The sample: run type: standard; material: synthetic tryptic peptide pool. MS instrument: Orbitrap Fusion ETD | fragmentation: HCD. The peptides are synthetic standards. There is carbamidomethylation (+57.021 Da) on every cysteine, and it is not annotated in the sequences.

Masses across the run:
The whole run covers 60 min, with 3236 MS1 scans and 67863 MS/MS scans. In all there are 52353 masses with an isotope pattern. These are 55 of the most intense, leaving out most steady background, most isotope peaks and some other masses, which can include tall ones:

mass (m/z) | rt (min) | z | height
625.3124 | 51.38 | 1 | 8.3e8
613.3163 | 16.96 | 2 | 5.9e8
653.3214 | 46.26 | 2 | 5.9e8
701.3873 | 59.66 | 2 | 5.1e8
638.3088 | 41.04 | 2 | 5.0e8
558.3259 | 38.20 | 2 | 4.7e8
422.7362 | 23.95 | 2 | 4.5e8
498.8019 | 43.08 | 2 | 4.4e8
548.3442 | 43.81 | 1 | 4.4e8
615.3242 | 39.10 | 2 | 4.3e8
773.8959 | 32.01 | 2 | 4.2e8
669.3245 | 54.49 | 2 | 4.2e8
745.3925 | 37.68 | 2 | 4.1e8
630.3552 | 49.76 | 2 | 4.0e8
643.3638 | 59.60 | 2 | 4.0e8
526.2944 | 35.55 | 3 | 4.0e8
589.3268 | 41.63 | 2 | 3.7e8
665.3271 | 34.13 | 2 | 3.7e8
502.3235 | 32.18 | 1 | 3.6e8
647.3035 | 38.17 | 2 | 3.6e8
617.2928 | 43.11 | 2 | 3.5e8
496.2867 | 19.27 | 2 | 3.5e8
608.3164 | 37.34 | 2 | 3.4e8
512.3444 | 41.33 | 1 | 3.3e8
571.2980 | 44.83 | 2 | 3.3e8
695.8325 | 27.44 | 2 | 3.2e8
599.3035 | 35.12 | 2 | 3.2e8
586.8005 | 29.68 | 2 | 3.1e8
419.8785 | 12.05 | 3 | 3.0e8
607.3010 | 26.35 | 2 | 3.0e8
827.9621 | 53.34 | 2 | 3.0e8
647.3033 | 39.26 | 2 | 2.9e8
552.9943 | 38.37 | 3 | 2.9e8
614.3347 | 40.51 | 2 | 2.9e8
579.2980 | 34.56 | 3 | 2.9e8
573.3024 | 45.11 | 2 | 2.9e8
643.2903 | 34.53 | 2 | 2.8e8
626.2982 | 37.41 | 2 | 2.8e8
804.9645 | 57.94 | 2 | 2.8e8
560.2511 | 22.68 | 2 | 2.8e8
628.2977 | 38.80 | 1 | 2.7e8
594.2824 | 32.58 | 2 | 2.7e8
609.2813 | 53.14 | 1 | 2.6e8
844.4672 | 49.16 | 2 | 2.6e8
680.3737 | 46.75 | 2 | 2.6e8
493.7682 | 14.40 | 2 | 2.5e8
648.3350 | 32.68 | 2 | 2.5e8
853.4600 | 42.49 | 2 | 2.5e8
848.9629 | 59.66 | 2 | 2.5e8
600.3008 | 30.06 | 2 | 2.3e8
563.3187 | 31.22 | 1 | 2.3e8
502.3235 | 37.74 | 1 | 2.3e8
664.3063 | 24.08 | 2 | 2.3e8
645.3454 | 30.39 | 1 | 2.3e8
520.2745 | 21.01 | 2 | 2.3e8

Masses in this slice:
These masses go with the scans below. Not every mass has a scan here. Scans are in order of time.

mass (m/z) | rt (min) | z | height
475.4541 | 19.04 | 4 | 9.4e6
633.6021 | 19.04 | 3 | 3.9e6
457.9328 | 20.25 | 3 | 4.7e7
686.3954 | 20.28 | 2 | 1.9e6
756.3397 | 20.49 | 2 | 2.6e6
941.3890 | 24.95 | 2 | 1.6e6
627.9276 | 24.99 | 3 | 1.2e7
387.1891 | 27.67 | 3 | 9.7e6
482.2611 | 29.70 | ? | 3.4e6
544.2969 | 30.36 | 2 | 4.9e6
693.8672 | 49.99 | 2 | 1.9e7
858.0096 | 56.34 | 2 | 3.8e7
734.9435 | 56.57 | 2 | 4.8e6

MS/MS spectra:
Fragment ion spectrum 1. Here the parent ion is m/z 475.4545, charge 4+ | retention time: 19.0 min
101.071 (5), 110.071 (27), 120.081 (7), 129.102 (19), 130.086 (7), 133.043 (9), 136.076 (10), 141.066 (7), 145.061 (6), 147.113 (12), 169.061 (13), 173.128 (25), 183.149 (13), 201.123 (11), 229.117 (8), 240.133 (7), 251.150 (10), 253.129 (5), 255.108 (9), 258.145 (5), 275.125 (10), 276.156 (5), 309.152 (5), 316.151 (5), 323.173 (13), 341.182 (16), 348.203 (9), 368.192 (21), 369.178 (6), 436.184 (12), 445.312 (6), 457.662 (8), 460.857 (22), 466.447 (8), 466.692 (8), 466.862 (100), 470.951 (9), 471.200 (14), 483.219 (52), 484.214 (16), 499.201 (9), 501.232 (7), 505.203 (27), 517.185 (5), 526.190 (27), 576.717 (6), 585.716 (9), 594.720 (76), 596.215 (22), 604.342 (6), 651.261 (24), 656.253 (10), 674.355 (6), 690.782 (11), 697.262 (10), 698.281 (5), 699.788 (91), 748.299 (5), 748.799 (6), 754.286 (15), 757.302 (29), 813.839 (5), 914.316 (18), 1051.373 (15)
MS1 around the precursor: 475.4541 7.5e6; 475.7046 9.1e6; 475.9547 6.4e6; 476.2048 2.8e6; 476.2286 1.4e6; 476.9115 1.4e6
Call: QGSLDPLHHCGTCCEK
How sure: 0.99
Interpreted peaks: 466.862 -> y11+++, 699.788 -> y11++, 594.720 -> y9++, 483.219 -> b5-H2O, 757.302 -> y12++, 505.203 -> y12+++, 110.071 -> immonium H, 526.190 -> y8++, 173.128 -> int SL-CO, 651.261 -> y10++, 596.215 -> y4, 368.192 -> b4-H2O, 129.102 -> y1-H2O, 914.316 -> y7, 484.214 -> b5-H2O isotope, 754.286 -> y6, 1051.373 -> y8, 471.200 -> p-NH3++++, 169.061 -> b2-NH3, 436.184 -> y3, 147.113 -> y1, 201.123 -> int SL, 690.782 -> y11-H2O++, 251.150 -> int LH, 275.125 -> int HH, 697.262 -> y5, 470.951 -> p-H2O++++, 585.716 -> y9-H2O++, 133.043 -> immonium C(cam), 348.203 -> int PLH, 255.108 -> b3-H2O, 457.662 -> y7++, 229.117 -> int LD, 130.086 -> y1-NH3, 501.232 -> b5, 369.178 -> b4-NH3, 748.799 -> y12-H2O++ isotope, 145.061 -> int GS, 101.071 -> a1, 517.185 -> y8-H2O++, 813.839 -> y13++, 258.145 -> y2-H2O, 276.156 -> y2, 316.151 -> int SLD, 748.299 -> y12-H2O++

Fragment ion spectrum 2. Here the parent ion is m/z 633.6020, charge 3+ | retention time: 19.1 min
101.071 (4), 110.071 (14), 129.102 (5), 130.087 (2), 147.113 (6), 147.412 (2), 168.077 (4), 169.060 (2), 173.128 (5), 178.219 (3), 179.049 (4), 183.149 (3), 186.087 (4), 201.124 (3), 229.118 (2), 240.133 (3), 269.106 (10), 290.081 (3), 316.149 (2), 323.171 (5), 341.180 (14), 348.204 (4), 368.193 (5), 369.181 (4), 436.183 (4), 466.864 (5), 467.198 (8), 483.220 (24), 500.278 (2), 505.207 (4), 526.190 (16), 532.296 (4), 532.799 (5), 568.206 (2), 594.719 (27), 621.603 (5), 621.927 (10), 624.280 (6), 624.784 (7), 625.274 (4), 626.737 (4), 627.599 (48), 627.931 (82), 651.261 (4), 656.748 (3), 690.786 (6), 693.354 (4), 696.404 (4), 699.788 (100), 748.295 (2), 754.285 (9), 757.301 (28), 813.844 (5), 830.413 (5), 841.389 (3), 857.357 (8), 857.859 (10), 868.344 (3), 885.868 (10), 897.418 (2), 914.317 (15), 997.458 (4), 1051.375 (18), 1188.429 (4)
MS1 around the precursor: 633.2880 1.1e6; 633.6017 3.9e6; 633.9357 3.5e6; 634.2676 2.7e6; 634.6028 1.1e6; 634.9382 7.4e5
Same neutral mass as scan 1, in a different charge state and at about the same time. Shared peaks include scan 1's y7, y8, y8++, y9++, y10++, y11++, y12++ and y13++.
Call: QGSLDPLHHCGTCCEK
How sure: 0.99
Interpreted peaks: 699.788 -> y11++, 627.931 -> p-NH3+++, 627.599 -> p-H2O+++, 757.301 -> y12++, 594.719 -> y9++, 483.220 -> b5-H2O, 1051.375 -> y8, 526.190 -> y8++, 914.317 -> y7, 110.071 -> immonium H, 857.859 -> y14++ isotope, 885.868 -> y15++, 754.285 -> y6, 857.357 -> y14++, 690.786 -> y11-H2O++, 147.113 -> y1, 129.102 -> y1-H2O, 813.844 -> y13++, 173.128 -> int SL-CO, 830.413 -> b8-H2O, 368.193 -> b4-H2O, 168.077 -> b2-H2O, 101.071 -> a1, 186.087 -> b2, 693.354 -> b7-H2O, 348.204 -> int PLH, 369.181 -> b4-NH3, 651.261 -> y10++, 1188.429 -> y9, 436.183 -> y3, 201.124 -> int SL, 290.081 -> int CE, 229.118 -> int LD, 169.060 -> b2-NH3, 316.149 -> int SLD, 130.087 -> y1-NH3, 748.295 -> y12-H2O++

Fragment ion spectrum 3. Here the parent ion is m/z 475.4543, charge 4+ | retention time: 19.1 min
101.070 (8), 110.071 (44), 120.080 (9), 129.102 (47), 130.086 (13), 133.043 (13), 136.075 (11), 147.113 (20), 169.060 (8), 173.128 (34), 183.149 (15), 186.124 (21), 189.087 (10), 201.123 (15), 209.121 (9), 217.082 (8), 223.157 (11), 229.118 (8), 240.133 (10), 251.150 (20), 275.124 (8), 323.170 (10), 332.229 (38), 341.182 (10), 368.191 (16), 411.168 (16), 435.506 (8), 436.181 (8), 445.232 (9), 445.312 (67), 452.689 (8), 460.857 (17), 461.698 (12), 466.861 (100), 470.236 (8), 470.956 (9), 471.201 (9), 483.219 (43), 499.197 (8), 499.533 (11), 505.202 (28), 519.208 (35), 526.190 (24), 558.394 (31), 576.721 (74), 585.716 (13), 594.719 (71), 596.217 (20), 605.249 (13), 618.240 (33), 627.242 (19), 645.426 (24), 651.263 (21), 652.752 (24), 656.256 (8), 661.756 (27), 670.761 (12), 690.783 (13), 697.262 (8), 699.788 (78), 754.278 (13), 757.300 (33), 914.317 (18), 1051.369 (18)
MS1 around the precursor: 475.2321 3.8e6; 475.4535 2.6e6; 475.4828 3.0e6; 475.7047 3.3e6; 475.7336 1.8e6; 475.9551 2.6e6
The same precursor as scan 1 and at about the same time. The peaks in common include scan 1's y8, y8++, y9++, y10++, y11++, y11+++, y12++ and y12+++.
Call: QGSLDPLHHCGTCCEK
How sure: 0.99
Interpreted peaks: 466.861 -> y11+++, 699.788 -> y11++, 594.719 -> y9++, 129.102 -> y1-H2O, 110.071 -> immonium H, 483.219 -> b5-H2O, 173.128 -> int SL-CO, 757.300 -> y12++, 505.202 -> y12+++, 526.190 -> y8++, 651.263 -> y10++, 596.217 -> y4, 147.113 -> y1, 1051.369 -> y8, 914.317 -> y7, 368.191 -> b4-H2O, 201.123 -> int SL, 133.043 -> immonium C(cam), 754.278 -> y6, 690.783 -> y11-H2O++, 130.086 -> y1-NH3, 585.716 -> y9-H2O++, 470.956 -> p-H2O++++, 471.201 -> p-NH3++++, 697.262 -> y5, 101.070 -> a1, 169.060 -> b2-NH3, 275.124 -> int HH, 229.118 -> int LD, 436.181 -> y3
Likely co-fragmented peptide: HLGHCTDTDDTSLLGKK, charge 4, m/z 475.23; its peaks: 251.150 -> b2, 332.229 -> y3, 445.232 -> b4, 445.312 -> y4, 558.394 -> y5, 645.426 -> y6

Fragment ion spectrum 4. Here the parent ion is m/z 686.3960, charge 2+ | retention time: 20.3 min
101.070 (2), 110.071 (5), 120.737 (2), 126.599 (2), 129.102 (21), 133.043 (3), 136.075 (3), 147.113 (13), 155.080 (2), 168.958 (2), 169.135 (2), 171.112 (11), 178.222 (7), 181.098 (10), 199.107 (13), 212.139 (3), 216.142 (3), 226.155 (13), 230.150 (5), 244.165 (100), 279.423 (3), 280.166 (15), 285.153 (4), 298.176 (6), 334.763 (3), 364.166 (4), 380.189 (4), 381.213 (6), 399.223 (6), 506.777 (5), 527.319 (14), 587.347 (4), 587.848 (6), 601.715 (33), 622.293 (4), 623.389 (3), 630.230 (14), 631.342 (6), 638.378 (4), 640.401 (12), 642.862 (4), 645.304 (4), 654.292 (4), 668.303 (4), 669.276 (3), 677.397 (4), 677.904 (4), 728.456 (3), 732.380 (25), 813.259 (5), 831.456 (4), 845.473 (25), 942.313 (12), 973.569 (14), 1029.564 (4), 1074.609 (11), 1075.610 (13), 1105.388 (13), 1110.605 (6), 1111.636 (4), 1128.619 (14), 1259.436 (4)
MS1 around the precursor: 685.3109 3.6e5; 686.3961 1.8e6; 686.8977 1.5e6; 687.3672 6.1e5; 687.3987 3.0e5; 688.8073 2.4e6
Call: PTVTKITGGSSVPK
How sure: 0.99
Interpreted peaks: 244.165 -> y2, 732.380 -> y8, 845.473 -> y9, 129.102 -> y1-H2O, 280.166 -> b3-H2O, 973.569 -> y10, 527.319 -> b5, 1128.619 -> b12, 1075.610 -> y11 isotope, 226.155 -> y2-H2O, 199.107 -> b2, 147.113 -> y1, 640.401 -> b6, 171.112 -> a2, 1074.609 -> y11, 181.098 -> b2-H2O, 631.342 -> y7, 399.223 -> b4, 381.213 -> b4-H2O, 1110.605 -> b12-H2O, 298.176 -> b3, 230.150 -> int TK, 677.904 -> p-H2O++ isotope, 677.397 -> p-H2O++, 1029.564 -> b11, 587.347 -> y12++, 212.139 -> int TK-H2O

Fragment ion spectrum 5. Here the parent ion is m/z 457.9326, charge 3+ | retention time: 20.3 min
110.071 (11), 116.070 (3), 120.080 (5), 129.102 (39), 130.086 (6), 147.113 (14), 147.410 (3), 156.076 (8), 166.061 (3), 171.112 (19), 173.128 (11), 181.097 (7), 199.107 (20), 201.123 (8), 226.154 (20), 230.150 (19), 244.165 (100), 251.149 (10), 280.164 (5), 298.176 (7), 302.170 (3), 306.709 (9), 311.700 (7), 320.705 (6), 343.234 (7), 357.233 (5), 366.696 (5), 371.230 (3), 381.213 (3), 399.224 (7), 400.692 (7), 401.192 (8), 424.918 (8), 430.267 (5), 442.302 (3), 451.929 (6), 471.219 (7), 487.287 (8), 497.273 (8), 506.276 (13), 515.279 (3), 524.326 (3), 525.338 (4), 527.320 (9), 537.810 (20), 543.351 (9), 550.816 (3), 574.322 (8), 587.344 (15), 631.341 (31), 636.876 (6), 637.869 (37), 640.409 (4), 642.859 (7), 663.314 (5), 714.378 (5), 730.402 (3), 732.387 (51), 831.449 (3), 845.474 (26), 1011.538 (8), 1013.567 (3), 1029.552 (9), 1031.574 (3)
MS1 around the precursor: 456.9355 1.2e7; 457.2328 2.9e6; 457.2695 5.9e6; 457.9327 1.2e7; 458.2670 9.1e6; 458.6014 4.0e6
The same neutral mass as scan 4, at another charge and at about the same time. The peaks in common include that scan's b6, b11, y1, y2, y7, y8, y9 and y12++.
Call: PTVTKITGGSSVPK
How sure: 0.99
Interpreted peaks: 244.165 -> y2, 732.387 -> y8, 129.102 -> y1-H2O, 637.869 -> y13++, 631.341 -> y7, 845.474 -> y9, 226.154 -> y2-H2O, 537.810 -> y11++, 199.107 -> b2, 230.150 -> int TK, 171.112 -> a2, 587.344 -> y12++, 147.113 -> y1, 506.276 -> b11-H2O++, 173.128 -> int TV-CO, 527.320 -> b5, 1029.552 -> b11, 574.322 -> y6, 1011.538 -> b11-H2O, 487.287 -> y10++, 201.123 -> int TV, 399.224 -> b4, 181.097 -> b2-H2O, 311.700 -> b6-H2O++, 298.176 -> b3, 343.234 -> y3, 451.929 -> p-H2O+++, 320.705 -> b6++, 130.086 -> y1-NH3, 714.378 -> y8-H2O, 280.164 -> b3-H2O, 366.696 -> y8++, 430.267 -> y4, 640.409 -> b6, 515.279 -> b11++, 442.302 -> int VTKI, 381.213 -> b4-H2O, 302.170 -> int TVT, 371.230 -> b7++

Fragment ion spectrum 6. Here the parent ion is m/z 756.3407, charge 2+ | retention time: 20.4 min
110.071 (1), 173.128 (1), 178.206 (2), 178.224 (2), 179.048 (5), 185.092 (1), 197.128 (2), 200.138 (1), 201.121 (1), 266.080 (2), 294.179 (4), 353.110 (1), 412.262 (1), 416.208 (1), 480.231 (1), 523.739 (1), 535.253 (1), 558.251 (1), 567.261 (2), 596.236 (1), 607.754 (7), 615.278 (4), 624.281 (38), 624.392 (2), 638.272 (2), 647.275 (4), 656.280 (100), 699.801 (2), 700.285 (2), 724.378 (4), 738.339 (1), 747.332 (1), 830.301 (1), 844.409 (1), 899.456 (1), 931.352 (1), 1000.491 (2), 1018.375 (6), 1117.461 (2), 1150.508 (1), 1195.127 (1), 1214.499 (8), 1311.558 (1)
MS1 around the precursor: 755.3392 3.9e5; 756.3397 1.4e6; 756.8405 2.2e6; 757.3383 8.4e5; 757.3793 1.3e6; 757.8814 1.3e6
Call: ISPPVSTSM(+15.99)KDSSC
How sure: 0.99
Interpreted peaks: 656.280 -> y12++, 624.281 -> y12-CH4SO++, 1214.499 -> y11, 607.754 -> y11++, 1018.375 -> y9, 179.048 -> y1, 647.275 -> y12-H2O++, 615.278 -> b12-NH3++, 294.179 -> int PPV, 266.080 -> y2, 1117.461 -> y10, 699.801 -> y13++, 197.128 -> int PV, 830.301 -> y7, 931.352 -> y8, 1150.508 -> y11-CH4SO, 596.236 -> y5, 747.332 -> p-H2O++, 1311.558 -> y12, 353.110 -> y3, 201.121 -> b2, 185.092 -> int SP, 173.128 -> a2

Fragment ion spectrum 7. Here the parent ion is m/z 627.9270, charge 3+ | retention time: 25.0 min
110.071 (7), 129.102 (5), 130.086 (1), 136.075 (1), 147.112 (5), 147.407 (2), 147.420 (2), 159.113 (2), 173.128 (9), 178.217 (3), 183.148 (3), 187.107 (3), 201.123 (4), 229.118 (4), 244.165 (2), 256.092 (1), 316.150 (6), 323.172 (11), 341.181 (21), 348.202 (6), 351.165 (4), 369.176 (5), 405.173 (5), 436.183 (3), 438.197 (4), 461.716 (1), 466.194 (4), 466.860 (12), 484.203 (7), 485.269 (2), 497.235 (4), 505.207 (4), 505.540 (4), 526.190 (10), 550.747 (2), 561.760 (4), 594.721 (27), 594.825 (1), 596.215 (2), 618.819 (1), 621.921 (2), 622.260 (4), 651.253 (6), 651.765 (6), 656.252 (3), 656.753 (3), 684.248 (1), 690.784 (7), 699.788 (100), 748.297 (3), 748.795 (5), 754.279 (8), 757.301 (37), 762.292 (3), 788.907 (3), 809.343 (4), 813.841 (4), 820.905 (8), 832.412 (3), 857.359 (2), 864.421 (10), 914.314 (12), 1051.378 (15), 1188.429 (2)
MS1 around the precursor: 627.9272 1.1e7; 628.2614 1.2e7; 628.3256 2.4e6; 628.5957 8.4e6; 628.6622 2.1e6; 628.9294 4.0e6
Against scan 2, the neutral mass is about 17.02 Da lighter. Shared peaks include that scan's y8, y8++, y9, y9++, y11++, y12++, y13++ and y14++.
Call: (-17.03)-QGSLDPLHHCGTCCEK
How sure: 0.99
Interpreted peaks: 699.788 -> y11++, 757.301 -> y12++, 594.721 -> y9++, 341.181 -> a4, 1051.378 -> y8, 914.314 -> y7, 526.190 -> y8++, 173.128 -> int SL-CO, 754.279 -> y6, 110.071 -> immonium H, 484.203 -> b5, 690.784 -> y11-H2O++, 316.150 -> int SLD, 348.202 -> int PLH, 369.176 -> b4, 129.102 -> y1-H2O, 147.112 -> y1, 748.795 -> y12-H2O++ isotope, 813.841 -> y13++, 229.118 -> int LD, 201.123 -> int SL, 351.165 -> b4-H2O, 466.194 -> b5-H2O, 748.297 -> y12-H2O++, 436.183 -> y3, 596.215 -> y4, 857.359 -> y14++, 1188.429 -> y9, 621.921 -> p-H2O+++, 256.092 -> b3, 130.086 -> y1-NH3

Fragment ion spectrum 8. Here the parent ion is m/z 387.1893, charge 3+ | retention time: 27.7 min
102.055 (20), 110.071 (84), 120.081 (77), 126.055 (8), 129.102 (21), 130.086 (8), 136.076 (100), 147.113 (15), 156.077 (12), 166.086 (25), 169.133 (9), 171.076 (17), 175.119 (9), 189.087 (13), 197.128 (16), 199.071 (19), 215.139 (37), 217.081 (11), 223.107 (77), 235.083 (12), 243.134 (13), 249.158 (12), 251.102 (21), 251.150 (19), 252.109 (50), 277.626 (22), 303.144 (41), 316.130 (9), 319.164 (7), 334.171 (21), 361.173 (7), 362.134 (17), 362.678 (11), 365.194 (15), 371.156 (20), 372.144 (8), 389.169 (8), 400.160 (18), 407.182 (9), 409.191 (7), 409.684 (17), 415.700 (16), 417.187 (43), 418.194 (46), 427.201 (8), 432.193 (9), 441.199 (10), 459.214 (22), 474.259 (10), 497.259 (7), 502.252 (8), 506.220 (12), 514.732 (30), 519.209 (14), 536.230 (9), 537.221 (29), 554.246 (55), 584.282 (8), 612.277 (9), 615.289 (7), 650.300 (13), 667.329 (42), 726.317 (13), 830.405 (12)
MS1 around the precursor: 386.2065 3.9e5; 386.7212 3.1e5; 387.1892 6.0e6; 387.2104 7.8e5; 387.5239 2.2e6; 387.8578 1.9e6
Call: IESYLHNHF
How sure: 0.99
Interpreted peaks: 136.076 -> immonium Y, 110.071 -> immonium H, 120.081 -> immonium F, 223.107 -> int SY-CO, 554.246 -> y4, 252.109 -> int HN, 417.187 -> y3, 667.329 -> y5, 303.144 -> y2, 215.139 -> a2, 514.732 -> y8-H2O++, 537.221 -> y4-NH3, 166.086 -> y1, 459.214 -> y7++, 277.626 -> y4++, 334.171 -> y5++, 251.102 -> int SY, 102.055 -> immonium E, 251.150 -> int LH, 199.071 -> int ES-H2O, 400.160 -> y3-NH3, 415.700 -> y6++, 365.194 -> int LHN, 243.134 -> b2, 650.300 -> y5-NH3, 189.087 -> int ES-CO, 217.081 -> int ES, 536.230 -> y4-H2O, 502.252 -> int LHNH, 389.169 -> int HNH

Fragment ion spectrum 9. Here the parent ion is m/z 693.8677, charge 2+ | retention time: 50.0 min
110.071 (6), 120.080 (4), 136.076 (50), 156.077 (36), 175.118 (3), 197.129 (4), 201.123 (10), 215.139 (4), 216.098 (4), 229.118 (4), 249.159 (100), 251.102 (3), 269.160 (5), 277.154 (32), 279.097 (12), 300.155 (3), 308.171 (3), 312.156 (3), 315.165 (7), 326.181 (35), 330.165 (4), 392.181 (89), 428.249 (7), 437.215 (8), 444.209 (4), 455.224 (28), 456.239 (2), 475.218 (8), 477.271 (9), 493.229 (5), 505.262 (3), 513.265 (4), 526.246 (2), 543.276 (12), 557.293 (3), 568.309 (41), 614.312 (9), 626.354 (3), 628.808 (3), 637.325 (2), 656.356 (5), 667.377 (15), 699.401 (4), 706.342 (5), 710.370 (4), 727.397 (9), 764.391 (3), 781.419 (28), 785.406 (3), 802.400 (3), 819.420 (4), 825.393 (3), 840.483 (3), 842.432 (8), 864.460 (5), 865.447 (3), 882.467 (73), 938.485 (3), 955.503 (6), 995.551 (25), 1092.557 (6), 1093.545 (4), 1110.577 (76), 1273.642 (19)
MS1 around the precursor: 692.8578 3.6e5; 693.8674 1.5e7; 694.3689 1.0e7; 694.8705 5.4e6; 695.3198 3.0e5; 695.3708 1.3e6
Call: IYDITNVLEGIH
How sure: 0.99
Interpreted peaks: 249.159 -> a2, 392.181 -> b3, 1110.577 -> y10, 882.467 -> y8, 136.076 -> immonium Y, 568.309 -> y5, 156.077 -> y1, 326.181 -> y3, 277.154 -> b2, 781.419 -> y7, 455.224 -> y4, 995.551 -> y9, 1273.642 -> y11, 667.377 -> y6, 279.097 -> int YD, 201.123 -> int DI-CO, 477.271 -> a4, 437.215 -> y4-H2O, 315.165 -> int TNV, 428.249 -> int ITNV, 1092.557 -> y10-H2O, 110.071 -> immonium H, 493.229 -> int YDIT, 864.460 -> y8-H2O, 269.160 -> y2, 229.118 -> int DI, 819.420 -> b7, 215.139 -> int IT, 216.098 -> int TN, 1093.545 -> y10-NH3, 444.209 -> int DITN, 330.165 -> int DIT, 197.129 -> int IT-H2O, 300.155 -> int LEG, 505.262 -> b4, 865.447 -> y8-NH3, 308.171 -> y3-H2O, 312.156 -> int DIT-H2O, 802.400 -> b7-NH3, 628.808 -> y11-NH3++, 251.102 -> int YD-CO, 764.391 -> y7-NH3, 456.239 -> int NVLE, 637.325 -> y11++

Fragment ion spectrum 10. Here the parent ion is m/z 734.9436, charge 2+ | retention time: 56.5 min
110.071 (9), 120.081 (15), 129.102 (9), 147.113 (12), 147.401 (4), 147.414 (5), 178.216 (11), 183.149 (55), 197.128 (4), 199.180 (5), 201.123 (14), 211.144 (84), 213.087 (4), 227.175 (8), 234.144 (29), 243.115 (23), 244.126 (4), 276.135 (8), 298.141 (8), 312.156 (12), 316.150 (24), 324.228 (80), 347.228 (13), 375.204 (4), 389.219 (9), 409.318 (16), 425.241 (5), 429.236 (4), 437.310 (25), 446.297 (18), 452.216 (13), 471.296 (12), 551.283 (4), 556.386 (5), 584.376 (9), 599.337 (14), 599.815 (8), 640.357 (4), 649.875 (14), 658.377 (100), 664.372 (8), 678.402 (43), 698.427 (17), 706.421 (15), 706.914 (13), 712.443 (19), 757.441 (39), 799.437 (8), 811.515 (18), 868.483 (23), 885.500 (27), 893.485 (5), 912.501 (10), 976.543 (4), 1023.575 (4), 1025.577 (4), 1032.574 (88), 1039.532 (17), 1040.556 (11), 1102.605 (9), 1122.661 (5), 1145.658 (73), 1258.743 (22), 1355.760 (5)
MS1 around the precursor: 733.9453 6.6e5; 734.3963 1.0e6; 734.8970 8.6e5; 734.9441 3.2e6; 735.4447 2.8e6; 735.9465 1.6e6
Call: LPILFQVPDVLSK
How sure: 0.99
Interpreted peaks: 658.377 -> y6, 1032.574 -> y9, 211.144 -> b2, 324.228 -> b3, 1145.658 -> y10, 183.149 -> a2, 678.402 -> y12++, 757.441 -> y7, 234.144 -> y2, 885.500 -> y8, 437.310 -> b4, 868.483 -> y8-NH3, 1258.743 -> y11, 712.443 -> b6, 446.297 -> y4, 811.515 -> b7, 698.427 -> int PILFQV, 409.318 -> a4, 120.081 -> immonium F, 201.123 -> int LS, 347.228 -> y3, 312.156 -> int VPD, 147.113 -> y1, 471.296 -> int PILF, 584.376 -> b5, 389.219 -> int LFQ, 129.102 -> y1-H2O, 276.135 -> int FQ, 227.175 -> int IL, 425.241 -> int PDVL, 1122.661 -> b10, 199.180 -> int IL-CO, 556.386 -> a5, 1023.575 -> b9, 213.087 -> int PD, 375.204 -> int FQV, 197.128 -> int VP, 640.357 -> y6-H2O

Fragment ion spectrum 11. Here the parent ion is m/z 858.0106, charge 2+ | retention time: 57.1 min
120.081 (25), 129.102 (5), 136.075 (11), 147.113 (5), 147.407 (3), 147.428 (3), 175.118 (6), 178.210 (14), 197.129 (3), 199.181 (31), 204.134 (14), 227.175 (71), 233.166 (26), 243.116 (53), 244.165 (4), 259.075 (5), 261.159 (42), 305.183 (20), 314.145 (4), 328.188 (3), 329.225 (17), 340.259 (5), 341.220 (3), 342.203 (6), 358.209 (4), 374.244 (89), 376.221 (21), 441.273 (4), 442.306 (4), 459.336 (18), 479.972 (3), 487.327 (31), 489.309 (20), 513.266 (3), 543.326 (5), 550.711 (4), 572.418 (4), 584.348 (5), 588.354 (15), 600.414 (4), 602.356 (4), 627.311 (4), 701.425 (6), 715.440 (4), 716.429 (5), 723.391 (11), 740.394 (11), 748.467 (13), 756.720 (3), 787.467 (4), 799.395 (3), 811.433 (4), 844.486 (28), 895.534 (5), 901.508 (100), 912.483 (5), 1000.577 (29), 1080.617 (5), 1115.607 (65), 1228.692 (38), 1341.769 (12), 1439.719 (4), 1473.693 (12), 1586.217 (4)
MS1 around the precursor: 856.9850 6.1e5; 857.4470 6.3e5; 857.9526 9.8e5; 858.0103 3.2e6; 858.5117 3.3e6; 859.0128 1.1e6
Call: ILFLLDVGGAQVLATGK
How sure: 0.99
Interpreted peaks: 901.508 -> y10, 374.244 -> b3, 227.175 -> b2, 1115.607 -> y12, 261.159 -> int LF, 1228.692 -> y13, 199.181 -> a2, 487.327 -> b4, 1000.577 -> y11, 844.486 -> y9, 233.166 -> int LF-CO, 120.081 -> immonium F, 376.221 -> y4, 305.183 -> y3, 489.309 -> y5, 459.336 -> a4, 204.134 -> y2, 1341.769 -> y14, 342.203 -> int LLD, 129.102 -> y1-H2O, 147.113 -> y1, 716.429 -> y7, 358.209 -> y4-H2O, 715.440 -> b6, 572.418 -> a5, 441.273 -> int LLDV, 600.414 -> b5, 787.467 -> y8, 314.145 -> int GGAQ, 328.188 -> int LDV, 341.220 -> int QVL

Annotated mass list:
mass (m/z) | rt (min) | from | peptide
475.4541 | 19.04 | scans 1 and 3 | QGSLDPLHHCGTCCEK
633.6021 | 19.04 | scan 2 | QGSLDPLHHCGTCCEK
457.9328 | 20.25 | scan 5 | PTVTKITGGSSVPK
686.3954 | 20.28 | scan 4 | PTVTKITGGSSVPK
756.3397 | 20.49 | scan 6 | ISPPVSTSM(+15.99)KDSSC
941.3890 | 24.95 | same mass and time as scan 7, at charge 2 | (-17.03)-QGSLDPLHHCGTCCEK
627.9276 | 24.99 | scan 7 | (-17.03)-QGSLDPLHHCGTCCEK
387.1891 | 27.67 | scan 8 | IESYLHNHF
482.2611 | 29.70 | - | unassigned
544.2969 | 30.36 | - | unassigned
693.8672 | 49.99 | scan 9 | IYDITNVLEGIH
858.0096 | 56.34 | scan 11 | ILFLLDVGGAQVLATGK
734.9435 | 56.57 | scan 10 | LPILFQVPDVLSK